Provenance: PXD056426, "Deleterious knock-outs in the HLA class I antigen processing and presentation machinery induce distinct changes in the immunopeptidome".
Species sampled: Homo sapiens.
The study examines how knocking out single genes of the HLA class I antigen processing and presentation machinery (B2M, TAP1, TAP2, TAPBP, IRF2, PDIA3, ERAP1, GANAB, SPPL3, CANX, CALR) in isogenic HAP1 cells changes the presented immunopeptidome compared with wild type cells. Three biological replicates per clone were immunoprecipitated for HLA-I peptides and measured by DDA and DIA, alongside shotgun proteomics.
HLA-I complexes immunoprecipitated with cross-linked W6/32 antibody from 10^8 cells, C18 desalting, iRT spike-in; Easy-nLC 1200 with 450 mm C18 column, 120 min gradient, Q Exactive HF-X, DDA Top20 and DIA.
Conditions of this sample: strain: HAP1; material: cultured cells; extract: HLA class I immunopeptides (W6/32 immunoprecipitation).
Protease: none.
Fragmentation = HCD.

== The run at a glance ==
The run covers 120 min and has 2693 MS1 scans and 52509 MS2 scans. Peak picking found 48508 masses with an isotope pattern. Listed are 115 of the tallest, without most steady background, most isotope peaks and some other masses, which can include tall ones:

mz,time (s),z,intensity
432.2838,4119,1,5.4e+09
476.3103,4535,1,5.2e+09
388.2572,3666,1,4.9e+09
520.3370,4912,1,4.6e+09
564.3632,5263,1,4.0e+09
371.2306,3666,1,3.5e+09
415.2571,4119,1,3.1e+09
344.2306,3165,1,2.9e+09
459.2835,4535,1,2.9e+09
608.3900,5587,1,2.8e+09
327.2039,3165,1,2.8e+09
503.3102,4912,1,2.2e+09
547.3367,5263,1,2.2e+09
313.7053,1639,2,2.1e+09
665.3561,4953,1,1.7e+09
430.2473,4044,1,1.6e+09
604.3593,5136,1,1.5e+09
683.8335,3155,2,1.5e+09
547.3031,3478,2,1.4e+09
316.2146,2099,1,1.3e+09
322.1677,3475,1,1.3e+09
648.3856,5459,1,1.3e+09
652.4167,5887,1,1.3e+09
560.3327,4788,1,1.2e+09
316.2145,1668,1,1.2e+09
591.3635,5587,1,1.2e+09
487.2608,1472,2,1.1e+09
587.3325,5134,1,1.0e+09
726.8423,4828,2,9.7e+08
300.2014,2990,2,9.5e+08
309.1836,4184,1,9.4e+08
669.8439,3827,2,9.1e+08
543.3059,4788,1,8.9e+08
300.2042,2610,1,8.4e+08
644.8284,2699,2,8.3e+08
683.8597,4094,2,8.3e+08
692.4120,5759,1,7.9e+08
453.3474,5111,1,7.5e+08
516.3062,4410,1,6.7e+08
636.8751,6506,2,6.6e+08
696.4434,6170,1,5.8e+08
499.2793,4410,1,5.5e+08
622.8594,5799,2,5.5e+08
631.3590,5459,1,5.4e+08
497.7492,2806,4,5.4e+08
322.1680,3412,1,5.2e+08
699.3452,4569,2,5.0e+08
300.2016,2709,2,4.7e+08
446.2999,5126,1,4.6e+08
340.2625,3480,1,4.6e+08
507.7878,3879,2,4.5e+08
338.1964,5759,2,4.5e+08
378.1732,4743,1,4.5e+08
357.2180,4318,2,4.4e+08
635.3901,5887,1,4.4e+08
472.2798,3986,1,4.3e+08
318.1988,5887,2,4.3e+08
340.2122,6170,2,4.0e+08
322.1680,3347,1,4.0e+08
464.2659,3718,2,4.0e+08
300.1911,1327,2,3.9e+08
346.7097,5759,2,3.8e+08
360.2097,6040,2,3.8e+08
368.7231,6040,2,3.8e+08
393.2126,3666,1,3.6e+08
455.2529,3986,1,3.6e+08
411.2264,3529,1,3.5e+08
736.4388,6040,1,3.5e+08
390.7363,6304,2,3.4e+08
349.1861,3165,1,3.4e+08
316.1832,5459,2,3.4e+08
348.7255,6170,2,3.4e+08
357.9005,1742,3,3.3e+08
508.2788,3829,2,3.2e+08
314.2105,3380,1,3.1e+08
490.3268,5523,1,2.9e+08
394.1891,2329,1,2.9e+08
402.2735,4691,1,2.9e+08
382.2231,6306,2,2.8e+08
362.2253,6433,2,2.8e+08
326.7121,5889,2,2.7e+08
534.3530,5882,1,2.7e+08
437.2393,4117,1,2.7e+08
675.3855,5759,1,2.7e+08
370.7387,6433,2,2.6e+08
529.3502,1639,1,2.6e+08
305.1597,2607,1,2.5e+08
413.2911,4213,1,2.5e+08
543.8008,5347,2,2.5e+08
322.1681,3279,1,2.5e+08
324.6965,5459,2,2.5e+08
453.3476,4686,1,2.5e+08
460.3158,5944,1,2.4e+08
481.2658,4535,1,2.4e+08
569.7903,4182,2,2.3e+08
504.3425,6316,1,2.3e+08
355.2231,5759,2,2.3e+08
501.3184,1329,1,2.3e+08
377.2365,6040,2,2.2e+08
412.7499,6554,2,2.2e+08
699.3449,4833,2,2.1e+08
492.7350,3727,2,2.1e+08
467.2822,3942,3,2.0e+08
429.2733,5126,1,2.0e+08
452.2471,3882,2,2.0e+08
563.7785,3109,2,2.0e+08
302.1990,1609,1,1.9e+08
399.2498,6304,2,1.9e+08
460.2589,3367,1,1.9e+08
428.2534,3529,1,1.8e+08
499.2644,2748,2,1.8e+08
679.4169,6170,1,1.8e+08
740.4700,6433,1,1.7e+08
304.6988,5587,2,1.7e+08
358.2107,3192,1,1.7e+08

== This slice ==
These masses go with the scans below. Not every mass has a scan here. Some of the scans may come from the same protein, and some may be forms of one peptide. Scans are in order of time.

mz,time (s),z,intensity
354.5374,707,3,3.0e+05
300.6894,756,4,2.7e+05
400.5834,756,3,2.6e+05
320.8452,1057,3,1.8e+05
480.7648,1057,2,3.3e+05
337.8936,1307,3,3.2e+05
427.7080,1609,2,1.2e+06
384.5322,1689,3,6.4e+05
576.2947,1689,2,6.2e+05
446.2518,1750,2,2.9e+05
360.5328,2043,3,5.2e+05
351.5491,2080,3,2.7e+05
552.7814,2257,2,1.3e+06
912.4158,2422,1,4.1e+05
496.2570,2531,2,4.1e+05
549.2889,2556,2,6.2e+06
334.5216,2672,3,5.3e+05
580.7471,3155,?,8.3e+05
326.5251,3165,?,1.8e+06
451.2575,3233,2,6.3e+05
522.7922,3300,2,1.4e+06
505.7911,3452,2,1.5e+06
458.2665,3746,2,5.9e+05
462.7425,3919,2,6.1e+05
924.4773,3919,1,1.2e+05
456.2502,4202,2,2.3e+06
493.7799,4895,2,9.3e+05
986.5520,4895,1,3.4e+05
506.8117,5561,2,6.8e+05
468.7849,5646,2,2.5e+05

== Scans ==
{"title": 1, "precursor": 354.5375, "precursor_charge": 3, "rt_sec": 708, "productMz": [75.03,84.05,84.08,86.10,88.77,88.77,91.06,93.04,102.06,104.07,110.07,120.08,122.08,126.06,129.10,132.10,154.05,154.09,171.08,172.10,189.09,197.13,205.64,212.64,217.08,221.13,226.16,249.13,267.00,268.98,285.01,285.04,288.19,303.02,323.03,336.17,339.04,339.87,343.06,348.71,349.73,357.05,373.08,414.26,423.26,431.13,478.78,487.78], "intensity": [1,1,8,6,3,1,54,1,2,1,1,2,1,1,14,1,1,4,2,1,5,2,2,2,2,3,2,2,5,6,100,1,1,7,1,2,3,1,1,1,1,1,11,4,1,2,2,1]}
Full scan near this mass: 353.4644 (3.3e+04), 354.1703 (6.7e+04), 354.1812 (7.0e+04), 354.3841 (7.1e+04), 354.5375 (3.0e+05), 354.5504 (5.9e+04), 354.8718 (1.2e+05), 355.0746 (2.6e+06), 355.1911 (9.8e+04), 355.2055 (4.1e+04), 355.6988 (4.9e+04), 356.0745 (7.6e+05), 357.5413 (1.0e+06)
Fragment ions:
* 132.10 = y(1) +L
* 423.26 = y(7)^2
* 487.78 = y(8)^2 +E
* 217.08 = b(2) +SE
* 349.73 = y(6)-H2O^2
* 414.26 = y(7)-H2O^2
* 478.78 = y(8)-H2O^2
* 189.09 = a(2)
* 84.05 = E-H2O immonium
* 84.08 = K-NH3 immonium
* 86.10 = L/I immonium
* 102.06 = E immonium
Putative peptide: SEEEKAKKL (leaning, 65%)

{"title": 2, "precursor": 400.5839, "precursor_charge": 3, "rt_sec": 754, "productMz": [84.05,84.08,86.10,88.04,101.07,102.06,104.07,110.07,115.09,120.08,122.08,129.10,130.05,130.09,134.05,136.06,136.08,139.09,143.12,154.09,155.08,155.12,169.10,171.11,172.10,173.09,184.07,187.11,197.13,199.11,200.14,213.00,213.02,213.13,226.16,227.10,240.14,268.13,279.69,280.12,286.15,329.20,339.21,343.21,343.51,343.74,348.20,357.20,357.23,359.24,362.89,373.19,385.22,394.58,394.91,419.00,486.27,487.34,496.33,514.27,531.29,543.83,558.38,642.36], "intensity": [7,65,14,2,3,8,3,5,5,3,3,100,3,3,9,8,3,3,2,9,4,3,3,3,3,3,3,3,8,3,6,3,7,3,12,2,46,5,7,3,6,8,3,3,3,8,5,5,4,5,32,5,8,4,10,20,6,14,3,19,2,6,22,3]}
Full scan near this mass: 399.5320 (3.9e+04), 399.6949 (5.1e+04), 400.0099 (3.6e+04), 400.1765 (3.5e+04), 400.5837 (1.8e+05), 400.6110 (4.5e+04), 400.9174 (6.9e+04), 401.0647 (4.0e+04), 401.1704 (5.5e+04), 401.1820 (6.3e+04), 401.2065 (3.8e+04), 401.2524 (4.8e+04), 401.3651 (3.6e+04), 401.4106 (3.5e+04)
Fragment ions:
* 359.24 = y(3) +RAL
* 487.34 = y(4) +K
* 558.38 = y(5) +A
* 279.69 = y(5)^2
* 343.74 = y(6)^2 +K
* 286.15 = b(2) +RE
* 385.22 = b(3) +V
* 514.27 = b(4) +E
* 642.36 = b(5) +K
* 357.20 = b(6)^2 +A
* 348.20 = b(6)-H2O^2
* 357.23 = a(3)
* 486.27 = a(4)
* 394.58 = prec-H2O^3
* 394.91 = prec-NH3^3
* 84.05 = E-H2O immonium
* 84.08 = K-NH3 immonium
* 86.10 = L/I immonium
* 102.06 = E immonium
Putative peptide: REVEKAKRAL (confident, 99%)

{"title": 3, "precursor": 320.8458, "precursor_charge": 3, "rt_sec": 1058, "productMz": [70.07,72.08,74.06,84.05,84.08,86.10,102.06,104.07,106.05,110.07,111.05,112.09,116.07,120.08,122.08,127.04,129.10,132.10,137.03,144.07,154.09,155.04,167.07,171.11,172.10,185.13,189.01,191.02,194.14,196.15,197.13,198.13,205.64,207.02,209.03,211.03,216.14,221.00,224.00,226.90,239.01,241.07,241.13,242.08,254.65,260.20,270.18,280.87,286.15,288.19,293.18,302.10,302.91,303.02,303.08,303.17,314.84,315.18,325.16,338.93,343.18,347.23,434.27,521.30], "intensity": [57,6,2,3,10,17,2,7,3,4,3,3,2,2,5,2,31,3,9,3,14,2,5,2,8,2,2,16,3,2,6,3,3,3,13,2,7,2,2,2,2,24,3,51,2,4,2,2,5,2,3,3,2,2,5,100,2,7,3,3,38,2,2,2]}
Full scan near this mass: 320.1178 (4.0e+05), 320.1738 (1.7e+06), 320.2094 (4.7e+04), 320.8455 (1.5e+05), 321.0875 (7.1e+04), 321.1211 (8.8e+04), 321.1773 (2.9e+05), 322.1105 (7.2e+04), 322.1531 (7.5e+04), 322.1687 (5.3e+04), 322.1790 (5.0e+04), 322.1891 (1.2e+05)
Fragment ions:
* 132.10 = y(1) +L
* 260.20 = y(2) +K
* 347.23 = y(3) +S
* 434.27 = y(4) +S
* 521.30 = y(5) +S
* 286.15 = b(2) +RE
* 343.18 = b(3) +G
* 325.16 = b(3)-H2O
* 315.18 = a(3)
* 314.84 = prec-H2O^3
* 303.17 = internal SSK
* 70.07 = P immonium
* 84.05 = E-H2O immonium
* 84.08 = K-NH3 immonium
* 86.10 = L/I immonium
* 102.06 = E immonium
* 112.09 = R-NH3 immonium
Putative peptide: REGPSSSKL (confident, 99%)

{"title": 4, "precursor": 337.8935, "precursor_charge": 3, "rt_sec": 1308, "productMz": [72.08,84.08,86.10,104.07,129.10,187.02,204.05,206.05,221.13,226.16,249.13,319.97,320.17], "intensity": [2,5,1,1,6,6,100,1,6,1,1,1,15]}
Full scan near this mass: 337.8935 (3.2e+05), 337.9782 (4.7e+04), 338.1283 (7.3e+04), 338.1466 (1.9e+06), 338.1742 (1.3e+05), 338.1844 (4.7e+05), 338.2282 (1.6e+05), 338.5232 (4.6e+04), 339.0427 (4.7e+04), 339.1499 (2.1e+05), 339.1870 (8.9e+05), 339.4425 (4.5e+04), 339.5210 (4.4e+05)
Fragment ions:
* 72.08 = V immonium
* 84.08 = K-NH3 immonium
* 86.10 = L/I immonium
Putative peptide: KALVKPKEV (tentative, 60%)

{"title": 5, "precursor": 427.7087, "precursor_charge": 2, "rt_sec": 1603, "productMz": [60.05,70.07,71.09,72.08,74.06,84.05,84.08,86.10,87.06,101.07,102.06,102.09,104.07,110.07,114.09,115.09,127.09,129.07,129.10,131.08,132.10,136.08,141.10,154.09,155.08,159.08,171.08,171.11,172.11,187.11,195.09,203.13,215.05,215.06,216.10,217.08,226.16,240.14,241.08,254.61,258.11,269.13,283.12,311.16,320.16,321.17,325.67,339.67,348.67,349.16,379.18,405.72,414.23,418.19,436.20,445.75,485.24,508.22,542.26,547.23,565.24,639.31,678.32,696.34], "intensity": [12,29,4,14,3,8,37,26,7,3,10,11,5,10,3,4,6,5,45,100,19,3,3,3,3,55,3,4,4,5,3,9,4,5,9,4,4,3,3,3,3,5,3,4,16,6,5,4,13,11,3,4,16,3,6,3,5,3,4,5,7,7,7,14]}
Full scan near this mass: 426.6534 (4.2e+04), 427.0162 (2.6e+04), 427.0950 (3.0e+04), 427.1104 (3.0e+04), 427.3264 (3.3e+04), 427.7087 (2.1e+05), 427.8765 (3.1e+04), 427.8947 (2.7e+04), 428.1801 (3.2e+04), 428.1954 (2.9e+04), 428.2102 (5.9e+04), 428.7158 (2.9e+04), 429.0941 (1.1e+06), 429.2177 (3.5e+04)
Fragment ions:
* 132.10 = y(1) +L
* 485.24 = y(4) +HSE
* 542.26 = y(5) +G
* 639.31 = y(6) +P
* 320.16 = y(6)^2
* 696.34 = y(7) +G
* 348.67 = y(7)^2
* 159.08 = b(2) +SA
* 216.10 = b(3) +G
* 114.09 = y(1)-H2O
* 311.16 = y(6)-H2O^2
* 678.32 = y(7)-H2O
* 339.67 = y(7)-H2O^2
* 60.05 = a(1)
* 131.08 = a(2)
* 101.07 = internal AG-CO
* 127.09 = internal GP-CO
* 129.07 = internal AG
* 155.08 = internal GP
* 195.09 = internal GH
* 217.08 = internal SE
* 349.16 = internal GPGH
* 379.18 = internal PGHS
* 508.22 = internal PGHSE
* 70.07 = P immonium
* 84.05 = E-H2O immonium
* 86.10 = L/I immonium
* 102.06 = E immonium
* 110.07 = H immonium
Putative peptide: SAGPGHSEL (confident, 99%)

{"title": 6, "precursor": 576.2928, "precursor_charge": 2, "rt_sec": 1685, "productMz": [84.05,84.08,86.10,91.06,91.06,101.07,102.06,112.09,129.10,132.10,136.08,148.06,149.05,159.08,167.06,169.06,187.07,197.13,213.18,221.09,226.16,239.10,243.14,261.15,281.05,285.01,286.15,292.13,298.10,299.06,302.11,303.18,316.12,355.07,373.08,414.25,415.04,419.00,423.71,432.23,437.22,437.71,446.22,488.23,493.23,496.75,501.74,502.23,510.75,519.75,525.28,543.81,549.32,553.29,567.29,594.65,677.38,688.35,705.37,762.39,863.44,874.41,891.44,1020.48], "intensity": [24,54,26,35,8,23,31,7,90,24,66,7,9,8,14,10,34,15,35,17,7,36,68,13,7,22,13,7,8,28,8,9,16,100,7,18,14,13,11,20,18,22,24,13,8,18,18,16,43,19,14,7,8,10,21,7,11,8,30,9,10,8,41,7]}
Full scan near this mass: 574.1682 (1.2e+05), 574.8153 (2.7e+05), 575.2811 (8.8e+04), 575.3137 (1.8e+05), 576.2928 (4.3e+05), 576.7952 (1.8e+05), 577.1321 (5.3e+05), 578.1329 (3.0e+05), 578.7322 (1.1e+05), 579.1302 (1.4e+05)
Fragment ions:
* 132.10 = y(1) +L
* 261.15 = y(2) +E
* 286.15 = b(2) +RE
* 414.25 = b(3) +K
* 705.37 = b(5) +YQ
* 762.39 = b(6) +G
* 891.44 = b(7) +E
* 446.22 = b(7)^2
* 1020.48 = b(8) +E
* 510.75 = b(8)^2
* 243.14 = y(2)-H2O
* 688.35 = b(5)-NH3
* 874.41 = b(7)-NH3
* 437.22 = b(7)-H2O^2
* 437.71 = b(7)-NH3^2
* 501.74 = b(8)-H2O^2
* 502.23 = b(8)-NH3^2
* 677.38 = a(5)
* 863.44 = a(7)
* 567.29 = prec-H2O^2
* 298.10 = internal GEE-H2O
* 316.12 = internal GEE
* 84.05 = E-H2O immonium
* 84.08 = K-NH3 immonium
* 86.10 = L/I immonium
* 101.07 = Q immonium
* 102.06 = E immonium
* 112.09 = R-NH3 immonium
* 136.08 = Y immonium
Putative peptide: REKYQGEEL (confident, 99%)

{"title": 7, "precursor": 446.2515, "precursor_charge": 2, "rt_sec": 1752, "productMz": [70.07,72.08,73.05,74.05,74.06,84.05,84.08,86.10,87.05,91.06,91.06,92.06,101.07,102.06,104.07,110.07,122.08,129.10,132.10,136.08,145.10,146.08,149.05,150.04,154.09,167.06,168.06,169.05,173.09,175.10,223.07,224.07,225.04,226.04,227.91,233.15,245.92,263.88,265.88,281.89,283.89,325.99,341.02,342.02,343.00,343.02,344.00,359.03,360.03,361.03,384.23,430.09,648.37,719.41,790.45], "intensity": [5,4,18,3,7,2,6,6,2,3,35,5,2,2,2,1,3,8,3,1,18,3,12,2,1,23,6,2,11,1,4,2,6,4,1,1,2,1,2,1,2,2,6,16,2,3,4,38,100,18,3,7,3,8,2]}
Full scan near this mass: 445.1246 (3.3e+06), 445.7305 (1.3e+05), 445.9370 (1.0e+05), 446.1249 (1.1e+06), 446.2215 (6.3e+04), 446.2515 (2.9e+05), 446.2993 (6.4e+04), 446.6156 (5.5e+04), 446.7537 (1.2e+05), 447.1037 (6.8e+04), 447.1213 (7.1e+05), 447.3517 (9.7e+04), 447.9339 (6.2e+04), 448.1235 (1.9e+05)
Fragment ions:
* 132.10 = y(1) +I
* 233.15 = y(2) +T
* 719.41 = y(6)
* 790.45 = y(7) +A
* 173.09 = b(2) +TA
* 74.06 = a(1)
* 145.10 = a(2)
* 84.05 = E-H2O immonium
* 86.10 = L/I immonium
* 102.06 = E immonium
Putative peptide: TAMIEITI (tentative, 60%); TAASRATTL (doubtful, 10%)

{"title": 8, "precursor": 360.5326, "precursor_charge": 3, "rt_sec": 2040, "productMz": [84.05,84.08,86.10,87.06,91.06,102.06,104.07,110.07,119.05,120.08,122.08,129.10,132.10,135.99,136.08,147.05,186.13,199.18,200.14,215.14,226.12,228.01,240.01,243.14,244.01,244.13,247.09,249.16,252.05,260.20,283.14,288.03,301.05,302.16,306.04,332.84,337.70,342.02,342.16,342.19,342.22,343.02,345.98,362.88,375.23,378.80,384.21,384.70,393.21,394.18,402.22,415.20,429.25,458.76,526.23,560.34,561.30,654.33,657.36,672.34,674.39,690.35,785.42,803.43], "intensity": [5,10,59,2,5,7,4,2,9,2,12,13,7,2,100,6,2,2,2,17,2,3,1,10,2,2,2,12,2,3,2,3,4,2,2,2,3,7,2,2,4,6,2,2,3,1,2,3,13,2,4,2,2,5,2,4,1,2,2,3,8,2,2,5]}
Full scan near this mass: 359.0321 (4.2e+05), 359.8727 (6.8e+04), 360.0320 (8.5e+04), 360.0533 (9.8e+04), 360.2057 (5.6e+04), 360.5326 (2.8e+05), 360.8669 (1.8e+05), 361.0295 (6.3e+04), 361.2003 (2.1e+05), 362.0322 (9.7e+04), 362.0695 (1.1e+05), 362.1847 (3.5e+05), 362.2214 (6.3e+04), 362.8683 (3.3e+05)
Fragment ions:
* 132.10 = y(1) +L
* 260.20 = y(2) +K
* 375.23 = y(3) +D
* 560.34 = y(5) +GK
* 674.39 = y(6) +N
* 337.70 = y(6)^2
* 803.43 = y(7) +E
* 402.22 = y(7)^2
* 458.76 = y(8)^2 +L
* 657.36 = y(6)-NH3
* 785.42 = y(7)-H2O
* 393.21 = y(7)-H2O^2
* 249.16 = a(2)
* 186.13 = internal GK
* 215.14 = internal LE-CO
* 243.14 = internal LE
* 244.13 = internal KD
* 415.20 = internal NGKD
* 429.25 = internal GKDK
* 84.05 = E-H2O immonium
* 84.08 = K-NH3 immonium
* 86.10 = L/I immonium
* 87.06 = N immonium
* 102.06 = E immonium
* 136.08 = Y immonium
Putative peptide: YLENGKDKL (confident, 99%)

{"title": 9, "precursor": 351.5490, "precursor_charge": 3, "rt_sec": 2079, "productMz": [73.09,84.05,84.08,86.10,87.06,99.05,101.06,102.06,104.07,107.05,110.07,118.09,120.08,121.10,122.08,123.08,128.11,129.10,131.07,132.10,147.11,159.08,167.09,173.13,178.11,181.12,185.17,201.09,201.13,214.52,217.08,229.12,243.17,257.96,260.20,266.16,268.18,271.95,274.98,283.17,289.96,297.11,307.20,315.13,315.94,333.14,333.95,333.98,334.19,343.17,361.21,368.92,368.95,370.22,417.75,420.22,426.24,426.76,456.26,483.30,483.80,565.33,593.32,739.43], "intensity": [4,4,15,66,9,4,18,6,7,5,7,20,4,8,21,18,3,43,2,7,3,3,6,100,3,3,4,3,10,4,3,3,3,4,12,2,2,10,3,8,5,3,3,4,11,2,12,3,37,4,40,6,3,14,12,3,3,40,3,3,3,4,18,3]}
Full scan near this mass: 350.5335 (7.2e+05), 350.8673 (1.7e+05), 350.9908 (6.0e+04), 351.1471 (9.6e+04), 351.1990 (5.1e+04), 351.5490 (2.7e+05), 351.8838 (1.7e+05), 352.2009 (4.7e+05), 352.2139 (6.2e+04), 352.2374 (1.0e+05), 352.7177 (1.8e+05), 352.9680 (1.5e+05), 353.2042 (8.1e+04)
Fragment ions:
* 118.09 = y(1) +V
* 739.43 = y(6)
* 370.22 = y(6)^2
* 426.76 = y(7)^2 +L
* 483.30 = y(8)^2 +L
* 201.13 = b(2) +SL
* 361.21 = b(6)^2
* 417.75 = b(7)^2 +I
* 173.13 = a(2)
* 86.10 = L/I immonium
* 87.06 = N immonium
* 110.07 = H immonium
* 483.80 = y(8)^2 13C
Putative peptide: SLLHRNITV (confident, 99%)

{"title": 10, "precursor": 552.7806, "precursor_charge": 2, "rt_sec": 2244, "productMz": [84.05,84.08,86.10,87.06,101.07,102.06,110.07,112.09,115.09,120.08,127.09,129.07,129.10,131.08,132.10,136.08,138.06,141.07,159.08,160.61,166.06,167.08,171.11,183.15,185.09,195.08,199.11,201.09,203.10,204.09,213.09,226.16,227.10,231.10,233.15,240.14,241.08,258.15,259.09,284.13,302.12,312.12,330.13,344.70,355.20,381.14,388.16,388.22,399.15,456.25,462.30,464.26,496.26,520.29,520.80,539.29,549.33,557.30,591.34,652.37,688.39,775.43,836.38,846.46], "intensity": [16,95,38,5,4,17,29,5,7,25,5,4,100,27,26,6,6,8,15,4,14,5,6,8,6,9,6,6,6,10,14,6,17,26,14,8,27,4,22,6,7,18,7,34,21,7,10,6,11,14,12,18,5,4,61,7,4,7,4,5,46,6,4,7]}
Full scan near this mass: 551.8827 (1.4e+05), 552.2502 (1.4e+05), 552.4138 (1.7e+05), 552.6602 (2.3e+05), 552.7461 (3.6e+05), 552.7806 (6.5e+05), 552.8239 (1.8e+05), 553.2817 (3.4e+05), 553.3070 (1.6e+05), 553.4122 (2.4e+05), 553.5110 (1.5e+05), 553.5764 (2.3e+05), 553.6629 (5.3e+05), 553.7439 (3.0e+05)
Fragment ions:
* 132.10 = y(1) +L
* 233.15 = y(2) +T
* 462.30 = y(4) +KT
* 591.34 = y(5) +E
* 688.39 = y(6) +P
* 344.70 = y(6)^2
* 775.43 = y(7) +S
* 388.22 = y(7)^2
* 846.46 = y(8) +A
* 259.09 = b(2) +EE
* 330.13 = b(3) +A
* 241.08 = b(2)-H2O
* 312.12 = b(3)-H2O
* 399.15 = b(4)-H2O
* 102.06 = a(1)
* 231.10 = a(2)
* 355.20 = internal PEK
* 456.25 = internal PEKT
* 557.30 = internal PEKTT
* 84.05 = E-H2O immonium
* 84.08 = K-NH3 immonium
* 86.10 = L/I immonium
Putative peptide: EEASPEKTTL (confident, 99%)

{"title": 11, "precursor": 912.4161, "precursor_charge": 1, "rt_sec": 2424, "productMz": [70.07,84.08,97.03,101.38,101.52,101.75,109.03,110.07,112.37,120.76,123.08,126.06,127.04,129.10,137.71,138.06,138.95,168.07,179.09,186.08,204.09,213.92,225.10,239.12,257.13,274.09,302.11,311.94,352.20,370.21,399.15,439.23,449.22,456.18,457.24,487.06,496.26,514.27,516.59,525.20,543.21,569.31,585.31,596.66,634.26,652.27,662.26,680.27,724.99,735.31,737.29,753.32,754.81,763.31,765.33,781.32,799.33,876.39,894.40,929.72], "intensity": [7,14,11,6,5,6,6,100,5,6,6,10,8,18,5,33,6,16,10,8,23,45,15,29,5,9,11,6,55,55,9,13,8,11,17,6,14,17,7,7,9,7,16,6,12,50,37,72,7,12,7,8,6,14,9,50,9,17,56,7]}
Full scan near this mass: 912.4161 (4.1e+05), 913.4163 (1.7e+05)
Fragment ions:
* 370.21 = y(3) +HTI
* 457.24 = y(4) +S
* 514.27 = y(5) +G
* 585.31 = y(6) +A
* 399.15 = b(4)
* 456.18 = b(5) +G
* 543.21 = b(6) +S
* 680.27 = b(7) +H
* 781.32 = b(8) +T
* 352.20 = y(3)-H2O
* 439.23 = y(4)-H2O
* 496.26 = y(5)-H2O
* 525.20 = b(6)-H2O
* 662.26 = b(7)-H2O
* 763.31 = b(8)-H2O
* 652.27 = a(7)
* 753.32 = a(8)
* 894.40 = prec-H2O
* 225.10 = internal SH
* 239.12 = internal HT
* 110.07 = H immonium
Putative peptide: [Gln->pyro-Glu]-QSEAGSHTI (tentative, 50%); [Gln->pyro-Glu]-QSEAGSHTL (tentative, 50%)

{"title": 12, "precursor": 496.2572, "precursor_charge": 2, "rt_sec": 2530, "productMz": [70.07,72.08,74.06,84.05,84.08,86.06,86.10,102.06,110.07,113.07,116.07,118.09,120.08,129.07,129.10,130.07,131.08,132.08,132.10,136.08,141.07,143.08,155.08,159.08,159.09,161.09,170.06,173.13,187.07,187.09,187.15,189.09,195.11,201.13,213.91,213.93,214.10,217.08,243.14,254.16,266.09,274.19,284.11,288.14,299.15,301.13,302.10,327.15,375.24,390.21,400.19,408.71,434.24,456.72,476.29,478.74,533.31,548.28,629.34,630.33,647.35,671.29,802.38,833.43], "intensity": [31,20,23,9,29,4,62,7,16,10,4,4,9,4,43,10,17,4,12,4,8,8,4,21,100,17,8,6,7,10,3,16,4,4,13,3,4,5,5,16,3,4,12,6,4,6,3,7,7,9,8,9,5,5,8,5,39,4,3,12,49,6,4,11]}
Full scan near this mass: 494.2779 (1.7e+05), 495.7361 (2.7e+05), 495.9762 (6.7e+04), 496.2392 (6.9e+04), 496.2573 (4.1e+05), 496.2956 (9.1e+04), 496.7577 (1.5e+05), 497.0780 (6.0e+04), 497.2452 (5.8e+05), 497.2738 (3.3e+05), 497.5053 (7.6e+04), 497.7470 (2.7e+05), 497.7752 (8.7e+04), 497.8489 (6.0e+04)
Fragment ions:
* 118.09 = y(1) +V
* 274.19 = y(2) +R
* 375.24 = y(3) +T
* 476.29 = y(4) +T
* 533.31 = y(5) +G
* 647.35 = y(6) +N
* 833.43 = y(7) +W
* 159.08 = b(2) +GT
* 629.34 = y(6)-H2O
* 630.33 = y(6)-NH3
* 408.71 = y(7)-NH3^2
* 141.07 = b(2)-H2O
* 327.15 = b(3)-H2O
* 131.08 = a(2)
* 72.08 = V immonium
* 74.06 = T immonium
* 159.09 = W immonium
Putative peptide: GTWNGTTRV (confident, 99%)

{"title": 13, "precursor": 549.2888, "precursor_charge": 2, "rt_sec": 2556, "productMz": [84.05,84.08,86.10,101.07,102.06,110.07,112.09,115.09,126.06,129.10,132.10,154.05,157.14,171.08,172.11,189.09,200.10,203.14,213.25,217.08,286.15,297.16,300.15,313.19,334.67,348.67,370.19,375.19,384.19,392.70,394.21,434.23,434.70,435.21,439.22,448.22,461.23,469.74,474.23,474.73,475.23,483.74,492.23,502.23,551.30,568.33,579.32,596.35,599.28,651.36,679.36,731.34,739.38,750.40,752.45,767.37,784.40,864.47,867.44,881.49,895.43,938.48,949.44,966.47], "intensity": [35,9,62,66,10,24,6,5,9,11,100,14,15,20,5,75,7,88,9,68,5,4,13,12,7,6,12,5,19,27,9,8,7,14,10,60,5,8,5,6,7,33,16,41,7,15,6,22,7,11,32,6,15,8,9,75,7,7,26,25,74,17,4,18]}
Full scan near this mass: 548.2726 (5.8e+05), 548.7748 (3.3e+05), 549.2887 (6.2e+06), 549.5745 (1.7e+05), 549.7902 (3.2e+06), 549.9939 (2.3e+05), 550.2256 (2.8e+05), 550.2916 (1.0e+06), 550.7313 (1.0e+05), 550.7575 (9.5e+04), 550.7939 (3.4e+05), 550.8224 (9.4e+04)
Fragment ions:
* 132.10 = y(1) +L
* 203.14 = y(2) +A
* 596.35 = y(6)
* 752.45 = y(7) +R
* 881.49 = y(8) +E
* 217.08 = b(2) +SE
* 502.23 = b(4) +ER
* 599.28 = b(5) +P
* 300.15 = b(5)^2
* 348.67 = b(6)^2 +P
* 767.37 = b(7) +A
* 384.19 = b(7)^2
* 895.43 = b(8) +Q
* 448.22 = b(8)^2
* 966.47 = b(9) +A
* 483.74 = b(9)^2
* 313.19 = y(3)-H2O
* 579.32 = y(6)-NH3
* 864.47 = y(8)-NH3
* 375.19 = b(7)-H2O^2
* 439.22 = b(8)-H2O^2
* 949.44 = b(9)-NH3
* 474.73 = b(9)-H2O^2
* 475.23 = b(9)-NH3^2
* 189.09 = a(2)
* 474.23 = a(4)
* 739.38 = a(7)
* 867.44 = a(8)
* 938.48 = a(9)
* 172.11 = internal AQ-CO
* 200.10 = internal AQ
* 286.15 = internal ER
* 297.16 = internal PAQ
* 394.21 = internal PPAQ
* 84.05 = E-H2O immonium
* 86.10 = L/I immonium
* 101.07 = Q immonium
* 102.06 = E immonium
* 112.09 = R-NH3 immonium
Putative peptide: SEERPPAQAL (confident, 99%)

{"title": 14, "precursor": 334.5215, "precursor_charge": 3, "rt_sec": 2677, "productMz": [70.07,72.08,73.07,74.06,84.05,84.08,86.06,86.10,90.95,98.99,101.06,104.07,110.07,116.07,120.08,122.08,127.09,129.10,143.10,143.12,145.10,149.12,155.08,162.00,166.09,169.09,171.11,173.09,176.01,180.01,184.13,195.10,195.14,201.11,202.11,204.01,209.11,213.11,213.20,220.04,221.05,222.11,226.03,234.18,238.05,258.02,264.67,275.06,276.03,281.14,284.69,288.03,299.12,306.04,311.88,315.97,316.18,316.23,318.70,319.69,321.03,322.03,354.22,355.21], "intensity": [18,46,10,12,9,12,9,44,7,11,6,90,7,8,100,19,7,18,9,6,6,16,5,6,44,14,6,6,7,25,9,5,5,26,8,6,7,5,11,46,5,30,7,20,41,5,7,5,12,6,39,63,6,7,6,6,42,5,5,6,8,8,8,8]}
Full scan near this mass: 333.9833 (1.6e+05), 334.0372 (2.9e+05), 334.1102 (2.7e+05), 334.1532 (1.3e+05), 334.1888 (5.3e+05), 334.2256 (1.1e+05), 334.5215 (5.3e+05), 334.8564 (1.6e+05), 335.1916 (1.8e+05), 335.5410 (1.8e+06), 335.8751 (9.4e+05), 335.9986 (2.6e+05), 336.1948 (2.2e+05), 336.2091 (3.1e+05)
Fragment ions:
* 166.09 = y(1) +F
* 171.11 = b(2) +VA
* 143.12 = a(2)
* 72.08 = V immonium
* 74.06 = T immonium
* 84.08 = K-NH3 immonium
* 86.10 = L/I immonium
* 110.07 = H immonium
* 120.08 = F immonium
Putative peptide: VAHDKITAF (fairly confident, 90%)

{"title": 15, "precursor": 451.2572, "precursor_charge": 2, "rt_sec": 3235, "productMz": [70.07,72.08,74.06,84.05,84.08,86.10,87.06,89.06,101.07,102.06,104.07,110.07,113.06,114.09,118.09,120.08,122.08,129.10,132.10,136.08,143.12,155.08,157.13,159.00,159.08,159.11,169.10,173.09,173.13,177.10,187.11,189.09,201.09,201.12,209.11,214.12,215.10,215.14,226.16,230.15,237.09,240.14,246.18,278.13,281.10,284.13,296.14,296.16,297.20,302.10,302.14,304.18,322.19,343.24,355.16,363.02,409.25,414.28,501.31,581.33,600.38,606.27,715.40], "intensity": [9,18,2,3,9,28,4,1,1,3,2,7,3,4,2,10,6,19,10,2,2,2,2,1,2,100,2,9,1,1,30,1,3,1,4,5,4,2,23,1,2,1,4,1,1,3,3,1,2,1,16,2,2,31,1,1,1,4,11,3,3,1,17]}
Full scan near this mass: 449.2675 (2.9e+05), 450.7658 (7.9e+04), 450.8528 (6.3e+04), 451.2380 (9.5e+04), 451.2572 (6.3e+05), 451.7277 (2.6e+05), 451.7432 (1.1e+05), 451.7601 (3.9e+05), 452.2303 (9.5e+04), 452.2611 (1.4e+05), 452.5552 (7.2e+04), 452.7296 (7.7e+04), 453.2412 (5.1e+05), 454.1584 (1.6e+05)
Fragment ions:
* 118.09 = y(1) +V
* 246.18 = y(2) +K
* 343.24 = y(3) +P
* 414.28 = y(4) +A
* 501.31 = y(5) +S
* 600.38 = y(6) +V
* 715.40 = y(7) +D
* 187.11 = b(2) +SV
* 302.14 = b(3) +D
* 169.10 = b(2)-H2O
* 284.13 = b(3)-H2O
* 159.11 = a(2)
* 159.08 = internal SA
* 215.10 = internal VD
* 226.16 = internal PK
* 297.20 = internal APK
* 70.07 = P immonium
* 72.08 = V immonium
* 84.08 = K-NH3 immonium
Putative peptide: SVDVSAPKV (confident, 99%)

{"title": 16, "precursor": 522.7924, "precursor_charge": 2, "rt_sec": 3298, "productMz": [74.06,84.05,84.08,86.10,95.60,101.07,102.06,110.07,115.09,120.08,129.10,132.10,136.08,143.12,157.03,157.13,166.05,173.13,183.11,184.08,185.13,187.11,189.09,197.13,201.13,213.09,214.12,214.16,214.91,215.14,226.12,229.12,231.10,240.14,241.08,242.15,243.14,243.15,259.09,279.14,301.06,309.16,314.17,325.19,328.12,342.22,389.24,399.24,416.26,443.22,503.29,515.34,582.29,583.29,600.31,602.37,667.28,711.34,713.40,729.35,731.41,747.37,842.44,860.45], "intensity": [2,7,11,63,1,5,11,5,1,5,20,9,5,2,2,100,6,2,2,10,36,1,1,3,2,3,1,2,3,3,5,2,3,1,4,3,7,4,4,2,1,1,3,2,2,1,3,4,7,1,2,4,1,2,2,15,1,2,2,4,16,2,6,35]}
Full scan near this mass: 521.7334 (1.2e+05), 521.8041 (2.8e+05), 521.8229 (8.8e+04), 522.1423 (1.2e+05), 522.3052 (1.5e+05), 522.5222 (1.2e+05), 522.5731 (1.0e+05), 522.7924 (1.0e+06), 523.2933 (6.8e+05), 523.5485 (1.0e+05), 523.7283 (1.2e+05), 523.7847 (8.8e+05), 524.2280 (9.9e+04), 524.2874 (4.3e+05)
Fragment ions:
* 132.10 = y(1) +L
* 416.26 = y(3) +RQ
* 515.34 = y(4) +V
* 602.37 = y(5) +S
* 731.41 = y(6) +E
* 860.45 = y(7) +E
* 185.13 = b(2) +AI
* 314.17 = b(3) +E
* 443.22 = b(4) +E
* 242.15 = y(2)-H2O
* 243.14 = y(2)-NH3
* 399.24 = y(3)-NH3
* 713.40 = y(6)-H2O
* 842.44 = y(7)-H2O
* 157.13 = a(2)
* 187.11 = internal SV
* 231.10 = internal EE-CO
* 241.08 = internal EE-H2O
* 259.09 = internal EE
* 84.05 = E-H2O immonium
* 86.10 = L/I immonium
* 101.07 = Q immonium
* 102.06 = E immonium
Putative peptide: AIEESVRQL (confident, 99%)

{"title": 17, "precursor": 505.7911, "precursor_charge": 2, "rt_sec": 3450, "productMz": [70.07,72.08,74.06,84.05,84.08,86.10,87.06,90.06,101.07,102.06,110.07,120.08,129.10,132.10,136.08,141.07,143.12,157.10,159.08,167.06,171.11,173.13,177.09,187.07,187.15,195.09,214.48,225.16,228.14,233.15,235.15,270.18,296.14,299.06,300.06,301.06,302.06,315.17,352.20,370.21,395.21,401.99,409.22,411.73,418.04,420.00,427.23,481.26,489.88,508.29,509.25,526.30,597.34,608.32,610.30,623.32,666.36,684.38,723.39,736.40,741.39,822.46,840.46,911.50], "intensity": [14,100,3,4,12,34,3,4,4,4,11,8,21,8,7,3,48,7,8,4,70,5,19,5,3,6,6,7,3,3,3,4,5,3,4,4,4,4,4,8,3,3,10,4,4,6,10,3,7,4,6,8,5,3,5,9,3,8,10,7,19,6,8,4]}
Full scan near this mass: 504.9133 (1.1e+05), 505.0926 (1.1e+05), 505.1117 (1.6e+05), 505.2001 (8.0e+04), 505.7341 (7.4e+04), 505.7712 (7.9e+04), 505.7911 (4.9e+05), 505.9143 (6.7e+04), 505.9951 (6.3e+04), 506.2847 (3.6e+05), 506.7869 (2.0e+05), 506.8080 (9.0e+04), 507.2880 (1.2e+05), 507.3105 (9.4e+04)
Fragment ions:
* 132.10 = y(1) +L
* 233.15 = y(2) +T
* 370.21 = y(3) +H
* 427.23 = y(4) +G
* 526.30 = y(5) +V
* 597.34 = y(6) +A
* 684.38 = y(7) +S
* 741.39 = y(8) +G
* 840.46 = y(9) +V
* 911.50 = y(10) +A
* 171.11 = b(2) +VA
* 270.18 = b(3) +V
* 352.20 = y(3)-H2O
* 409.22 = y(4)-H2O
* 508.29 = y(5)-H2O
* 666.36 = y(7)-H2O
* 723.39 = y(8)-H2O
* 822.46 = y(9)-H2O
* 411.73 = y(9)-H2O^2
* 143.12 = a(2)
* 129.10 = internal VG-CO
* 141.07 = internal SA-H2O
* 157.10 = internal VG
* 159.08 = internal SA
* 195.09 = internal GH
* 228.14 = internal AVG
* 296.14 = internal GHT
* 315.17 = internal AVGS
* 395.21 = internal VGHT
* 72.08 = V immonium
* 74.06 = T immonium
* 86.10 = L/I immonium
* 110.07 = H immonium
Putative peptide: VAVGSAVGHTL (confident, 99%)

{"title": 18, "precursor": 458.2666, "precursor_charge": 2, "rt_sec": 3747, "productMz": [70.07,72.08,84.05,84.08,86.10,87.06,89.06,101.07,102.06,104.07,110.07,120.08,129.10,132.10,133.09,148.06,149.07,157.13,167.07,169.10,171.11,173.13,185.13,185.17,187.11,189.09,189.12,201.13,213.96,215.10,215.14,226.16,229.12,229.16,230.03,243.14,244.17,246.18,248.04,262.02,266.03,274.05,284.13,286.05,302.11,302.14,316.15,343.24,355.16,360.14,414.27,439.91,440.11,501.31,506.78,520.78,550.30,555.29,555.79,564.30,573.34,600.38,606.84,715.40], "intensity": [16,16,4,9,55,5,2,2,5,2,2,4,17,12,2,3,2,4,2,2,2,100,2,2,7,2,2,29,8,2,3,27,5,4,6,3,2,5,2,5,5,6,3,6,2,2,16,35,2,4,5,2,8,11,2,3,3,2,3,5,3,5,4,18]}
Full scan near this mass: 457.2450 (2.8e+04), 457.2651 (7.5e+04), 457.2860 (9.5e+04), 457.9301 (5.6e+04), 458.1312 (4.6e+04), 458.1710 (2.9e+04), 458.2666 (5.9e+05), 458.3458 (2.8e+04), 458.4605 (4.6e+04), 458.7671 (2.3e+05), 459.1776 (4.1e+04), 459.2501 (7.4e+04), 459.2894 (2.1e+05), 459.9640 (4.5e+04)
Fragment ions:
* 246.18 = y(2) +KV
* 343.24 = y(3) +P
* 414.27 = y(4) +A
* 501.31 = y(5) +S
* 600.38 = y(6) +V
* 715.40 = y(7) +D
* 201.13 = b(2) +SL
* 316.15 = b(3) +D
* 229.16 = y(2)-NH3
* 173.13 = a(2)
* 169.10 = internal AP
* 187.11 = internal VS
* 215.10 = internal DV
* 226.16 = internal PK
* 229.12 = internal LD
* 284.13 = internal DVS-H2O
* 302.14 = internal DVS
* 70.07 = P immonium
* 72.08 = V immonium
* 84.08 = K-NH3 immonium
* 86.10 = L/I immonium
Putative peptide: SLDVSAPKV (confident, 99%)

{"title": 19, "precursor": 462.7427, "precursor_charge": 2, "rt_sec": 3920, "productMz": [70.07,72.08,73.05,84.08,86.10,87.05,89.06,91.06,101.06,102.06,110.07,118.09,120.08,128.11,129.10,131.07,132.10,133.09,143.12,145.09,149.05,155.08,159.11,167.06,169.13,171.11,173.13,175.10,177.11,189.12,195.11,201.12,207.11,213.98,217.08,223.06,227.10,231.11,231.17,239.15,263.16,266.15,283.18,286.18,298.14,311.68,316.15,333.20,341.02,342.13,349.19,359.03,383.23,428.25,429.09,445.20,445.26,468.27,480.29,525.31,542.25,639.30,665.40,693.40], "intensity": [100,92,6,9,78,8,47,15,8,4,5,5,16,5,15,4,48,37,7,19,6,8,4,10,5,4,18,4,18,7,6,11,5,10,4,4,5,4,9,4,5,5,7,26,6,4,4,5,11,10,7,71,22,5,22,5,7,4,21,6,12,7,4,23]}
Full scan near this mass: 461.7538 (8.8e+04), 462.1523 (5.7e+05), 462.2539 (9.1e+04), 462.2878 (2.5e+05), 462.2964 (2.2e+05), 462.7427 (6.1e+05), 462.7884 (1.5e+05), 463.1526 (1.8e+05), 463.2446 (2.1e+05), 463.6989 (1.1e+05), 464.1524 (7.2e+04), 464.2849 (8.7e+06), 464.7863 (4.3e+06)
Fragment ions:
* 132.10 = y(1) +L
* 189.12 = y(2) +G
* 286.18 = y(3) +P
* 383.23 = y(4) +P
* 480.29 = y(5) +P
* 201.12 = b(2) +VT
* 316.15 = b(3) +D
* 445.20 = b(4) +E
* 542.25 = b(5) +P
* 639.30 = b(6) +P
* 171.11 = y(2)-H2O
* 298.14 = b(3)-H2O
* 173.13 = a(2)
* 155.08 = internal PG
* 195.11 = internal PP
* 217.08 = internal TD
* 227.10 = internal EP
* 342.13 = internal DEP
* 349.19 = internal PPPG
* 70.07 = P immonium
* 72.08 = V immonium
* 86.10 = L/I immonium
* 102.06 = E immonium
Putative peptide: VTDEPPPGL (confident, 99%)

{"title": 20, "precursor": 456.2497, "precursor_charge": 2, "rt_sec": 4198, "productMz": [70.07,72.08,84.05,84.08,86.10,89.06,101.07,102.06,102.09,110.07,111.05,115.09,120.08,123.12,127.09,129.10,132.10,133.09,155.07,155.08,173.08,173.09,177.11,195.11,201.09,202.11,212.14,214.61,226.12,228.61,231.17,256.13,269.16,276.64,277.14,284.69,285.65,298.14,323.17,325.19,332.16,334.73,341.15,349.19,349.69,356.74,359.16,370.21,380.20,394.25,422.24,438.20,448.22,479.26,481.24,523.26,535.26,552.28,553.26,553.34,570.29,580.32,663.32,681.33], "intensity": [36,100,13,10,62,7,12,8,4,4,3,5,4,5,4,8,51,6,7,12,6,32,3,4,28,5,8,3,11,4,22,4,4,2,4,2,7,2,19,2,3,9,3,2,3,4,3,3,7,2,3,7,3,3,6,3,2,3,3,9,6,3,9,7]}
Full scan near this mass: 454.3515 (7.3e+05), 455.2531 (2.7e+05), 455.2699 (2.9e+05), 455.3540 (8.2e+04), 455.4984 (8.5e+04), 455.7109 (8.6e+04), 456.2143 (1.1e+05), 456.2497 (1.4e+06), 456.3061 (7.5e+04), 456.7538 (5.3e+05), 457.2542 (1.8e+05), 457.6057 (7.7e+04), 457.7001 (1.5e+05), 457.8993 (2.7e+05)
Fragment ions:
* 132.10 = y(1) +L
* 231.17 = y(2) +V
* 553.34 = y(5) +PPQ
* 201.09 = b(2) +AE
* 359.16 = b(4) +TG
* 553.26 = b(6) +PP
* 681.33 = b(7) +Q
* 341.15 = b(4)-H2O
* 438.20 = b(5)-H2O
* 535.26 = b(6)-H2O
* 663.32 = b(7)-H2O
* 173.09 = a(2)
* 127.09 = internal GP-CO
* 155.08 = internal GP
* 195.11 = internal PP
* 226.12 = internal PQ
* 256.13 = internal TGP
* 323.17 = internal PPQ
* 325.19 = internal PQV
* 380.20 = internal GPPQ
* 422.24 = internal PPQV
* 70.07 = P immonium
* 72.08 = V immonium
* 84.05 = E-H2O immonium
* 86.10 = L/I immonium
* 101.07 = Q immonium
* 102.06 = E immonium
Putative peptide: AETGPPQVL (confident, 99%)

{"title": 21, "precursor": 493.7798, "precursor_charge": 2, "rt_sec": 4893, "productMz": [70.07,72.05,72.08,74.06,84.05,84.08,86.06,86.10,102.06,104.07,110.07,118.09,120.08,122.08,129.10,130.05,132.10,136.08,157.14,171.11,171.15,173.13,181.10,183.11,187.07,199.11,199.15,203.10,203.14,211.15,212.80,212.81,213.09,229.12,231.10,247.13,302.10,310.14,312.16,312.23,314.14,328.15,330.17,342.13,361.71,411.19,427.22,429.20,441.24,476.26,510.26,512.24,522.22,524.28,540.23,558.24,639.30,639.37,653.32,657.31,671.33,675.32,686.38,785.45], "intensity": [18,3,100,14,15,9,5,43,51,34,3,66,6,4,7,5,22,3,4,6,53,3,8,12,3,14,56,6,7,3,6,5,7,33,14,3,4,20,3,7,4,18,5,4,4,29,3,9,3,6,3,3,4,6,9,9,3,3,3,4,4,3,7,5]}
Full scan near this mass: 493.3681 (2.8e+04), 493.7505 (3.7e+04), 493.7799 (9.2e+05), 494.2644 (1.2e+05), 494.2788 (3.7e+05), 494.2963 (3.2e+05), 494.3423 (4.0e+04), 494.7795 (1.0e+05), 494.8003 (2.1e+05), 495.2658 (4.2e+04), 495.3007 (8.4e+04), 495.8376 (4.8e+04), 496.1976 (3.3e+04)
Fragment ions:
* 118.09 = y(1) +V
* 247.13 = y(2) +E
* 675.32 = y(6)
* 199.15 = b(2) +VV
* 312.23 = b(3) +L
* 639.37 = b(6) +PTE
* 229.12 = y(2)-H2O
* 330.17 = y(3)-H2O
* 657.31 = y(6)-H2O
* 171.15 = a(2)
* 171.11 = internal PT-CO
* 181.10 = internal PT-H2O
* 199.11 = internal PT
* 203.10 = internal TE-CO
* 211.15 = internal LP
* 213.09 = internal TE-H2O
* 231.10 = internal TE
* 310.14 = internal PTE-H2O
* 328.15 = internal PTE
* 429.20 = internal PTET
* 441.24 = internal LPTE
* 558.24 = internal PTETE
* 70.07 = P immonium
* 72.08 = V immonium
* 74.06 = T immonium
* 84.05 = E-H2O immonium
* 86.10 = L/I immonium
* 102.06 = E immonium
Putative peptide: VVLPTETEV (confident, 99%)

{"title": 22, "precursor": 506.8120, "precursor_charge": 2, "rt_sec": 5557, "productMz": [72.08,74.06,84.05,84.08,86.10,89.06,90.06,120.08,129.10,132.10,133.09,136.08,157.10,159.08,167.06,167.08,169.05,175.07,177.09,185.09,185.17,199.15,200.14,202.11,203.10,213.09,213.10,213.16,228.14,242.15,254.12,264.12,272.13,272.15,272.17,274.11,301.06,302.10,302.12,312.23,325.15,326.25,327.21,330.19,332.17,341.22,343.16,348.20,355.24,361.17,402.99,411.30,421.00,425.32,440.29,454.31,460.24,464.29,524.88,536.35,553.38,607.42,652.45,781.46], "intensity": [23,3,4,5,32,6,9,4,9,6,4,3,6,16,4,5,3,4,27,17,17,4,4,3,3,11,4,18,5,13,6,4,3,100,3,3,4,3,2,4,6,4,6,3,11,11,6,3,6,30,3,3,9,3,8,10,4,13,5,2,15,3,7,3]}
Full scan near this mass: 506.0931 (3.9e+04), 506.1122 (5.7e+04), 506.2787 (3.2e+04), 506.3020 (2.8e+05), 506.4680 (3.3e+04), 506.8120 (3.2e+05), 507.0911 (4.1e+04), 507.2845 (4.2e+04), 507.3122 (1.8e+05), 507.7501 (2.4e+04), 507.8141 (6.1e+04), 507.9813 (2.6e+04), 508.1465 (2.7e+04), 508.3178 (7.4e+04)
Fragment ions:
* 90.06 = y(1) +A
* 177.09 = y(2) +S
* 264.12 = y(3) +S
* 361.17 = y(4) +P
* 460.24 = y(5) +V
* 213.16 = b(2) +VL
* 326.25 = b(3) +L
* 454.31 = b(4) +Q
* 553.38 = b(5) +V
* 652.45 = b(6) +V
* 159.08 = y(2)-H2O
* 343.16 = y(4)-H2O
* 536.35 = b(5)-NH3
* 185.17 = a(2)
* 254.12 = internal PSS-H2O
* 272.13 = internal PSS
* 327.21 = internal QVV
* 341.22 = internal LQV
* 355.24 = internal LLQ
* 440.29 = internal LQVV
* 72.08 = V immonium
* 84.05 = Q-NH3 immonium
* 86.10 = L/I immonium
Putative peptide: VLLQVVPSSA (confident, 99%)

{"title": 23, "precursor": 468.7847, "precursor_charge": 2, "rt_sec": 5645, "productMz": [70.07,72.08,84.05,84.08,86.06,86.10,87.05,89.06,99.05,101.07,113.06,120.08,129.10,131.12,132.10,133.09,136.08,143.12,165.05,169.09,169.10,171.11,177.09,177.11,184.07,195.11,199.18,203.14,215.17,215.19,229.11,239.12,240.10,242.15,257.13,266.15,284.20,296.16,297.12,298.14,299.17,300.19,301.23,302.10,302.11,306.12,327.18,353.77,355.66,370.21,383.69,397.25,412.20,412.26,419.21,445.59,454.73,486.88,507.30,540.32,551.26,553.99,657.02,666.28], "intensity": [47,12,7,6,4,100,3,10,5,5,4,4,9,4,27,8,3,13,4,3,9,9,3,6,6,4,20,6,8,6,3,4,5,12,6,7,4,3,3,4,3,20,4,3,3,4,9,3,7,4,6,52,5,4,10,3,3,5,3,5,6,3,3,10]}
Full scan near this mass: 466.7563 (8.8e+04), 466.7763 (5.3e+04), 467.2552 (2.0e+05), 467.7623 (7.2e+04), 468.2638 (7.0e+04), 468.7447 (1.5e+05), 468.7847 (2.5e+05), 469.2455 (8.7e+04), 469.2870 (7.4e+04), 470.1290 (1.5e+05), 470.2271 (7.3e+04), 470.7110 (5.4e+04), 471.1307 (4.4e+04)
Fragment ions:
* 132.10 = y(1) +L
* 203.14 = y(2) +A
* 300.19 = y(3) +P
* 397.25 = y(4) +P
* 171.11 = b(2) +GL
* 284.20 = b(3) +L
* 412.26 = b(4) +Q
* 540.32 = b(5) +Q
* 143.12 = a(2)
* 169.10 = internal PA
* 195.11 = internal PP
* 242.15 = internal LQ
* 257.13 = internal QQ
* 266.15 = internal PPA
* 370.21 = internal LQQ
* 70.07 = P immonium
* 84.05 = Q-NH3 immonium
* 86.10 = L/I immonium
* 101.07 = Q immonium
Putative peptide: GLLQQPPAL (fairly confident, 95%)

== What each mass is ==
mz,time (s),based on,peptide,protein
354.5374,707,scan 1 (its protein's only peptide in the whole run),SEEEKAKKL (uncertain),"ZNF385B, if the peptide is right (rests on one peptide)"
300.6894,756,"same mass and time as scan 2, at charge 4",REVEKAKRAL,HSPA5
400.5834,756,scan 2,REVEKAKRAL,HSPA5
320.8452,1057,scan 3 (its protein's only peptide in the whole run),REGPSSSKL,HDAC6 (rests on one peptide)
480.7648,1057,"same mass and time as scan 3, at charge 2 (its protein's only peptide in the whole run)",REGPSSSKL,HDAC6 (rests on one peptide)
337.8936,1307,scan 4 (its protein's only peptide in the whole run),KALVKPKEV (uncertain),"RPL29, if the peptide is right (rests on one peptide)"
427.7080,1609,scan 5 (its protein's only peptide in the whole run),SAGPGHSEL,MEGF8 (rests on one peptide)
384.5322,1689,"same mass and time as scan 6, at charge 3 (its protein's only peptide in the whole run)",REKYQGEEL,MAP3K15 (rests on one peptide)
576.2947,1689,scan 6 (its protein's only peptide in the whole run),REKYQGEEL,MAP3K15 (rests on one peptide)
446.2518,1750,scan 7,TAMIEITI (uncertain),-
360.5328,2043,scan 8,YLENGKDKL,HLA-B
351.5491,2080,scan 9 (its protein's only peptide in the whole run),SLLHRNITV,PROZ (rests on one peptide)
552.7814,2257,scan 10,EEASPEKTTL,CEP350
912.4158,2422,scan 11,[Gln->pyro-Glu]-QSEAGSHTI (I or L uncertain),HLA-B (or a close relative)
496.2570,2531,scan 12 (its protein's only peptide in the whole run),GTWNGTTRV,SRC (rests on one peptide)
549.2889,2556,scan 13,SEERPPAQAL,MAP4
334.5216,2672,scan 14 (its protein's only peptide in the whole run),VAHDKITAF,ABCA2 (rests on one peptide)
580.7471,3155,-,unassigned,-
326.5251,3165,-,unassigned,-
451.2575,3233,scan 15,SVDVSAPKV,AHNAK2
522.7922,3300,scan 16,AIEESVRQL,CEP350
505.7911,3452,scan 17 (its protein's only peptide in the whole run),VAVGSAVGHTL,CHCHD2 (rests on one peptide)
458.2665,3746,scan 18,SLDVSAPKV,AHNAK2
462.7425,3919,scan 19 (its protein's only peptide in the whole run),VTDEPPPGL,CREB3L2 (rests on one peptide)
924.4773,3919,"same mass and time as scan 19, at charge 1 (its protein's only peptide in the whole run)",VTDEPPPGL,CREB3L2 (rests on one peptide)
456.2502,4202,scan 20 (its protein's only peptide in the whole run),AETGPPQVL,PRRT2 (rests on one peptide)
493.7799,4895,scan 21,VVLPTETEV,MAP4
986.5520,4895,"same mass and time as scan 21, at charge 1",VVLPTETEV,MAP4
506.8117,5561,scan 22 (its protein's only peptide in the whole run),VLLQVVPSSA,TNFRSF10A (rests on one peptide)
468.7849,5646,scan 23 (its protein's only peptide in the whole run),GLLQQPPAL,E2F3 (rests on one peptide)

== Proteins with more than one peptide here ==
- Scans 8 and 11: 2 peptides of HLA class I histocompatibility antigen, B alpha chain (HLA-B, P01889). These scans cover residues 111-119 and 195-203 of its 362 residues. 1 of the peptides could also come from a close relative.
- Scans 10 and 16: 2 peptides of Centrosome-associated protein 350 (CEP350, Q5VT06). These scans cover residues 1338-1346 and 1650-1659 of its 3117 residues.
- Scans 13 and 21: 2 peptides of Microtubule-associated protein 4 (MAP4, P27816). These scans cover residues 230-239 and 334-342 of its 1152 residues.
- Scans 15 and 18: 2 peptides of Protein AHNAK2 (AHNAK2, Q8IVF2). These scans cover residues 697-705 and 3495-3503 of its 5795 residues.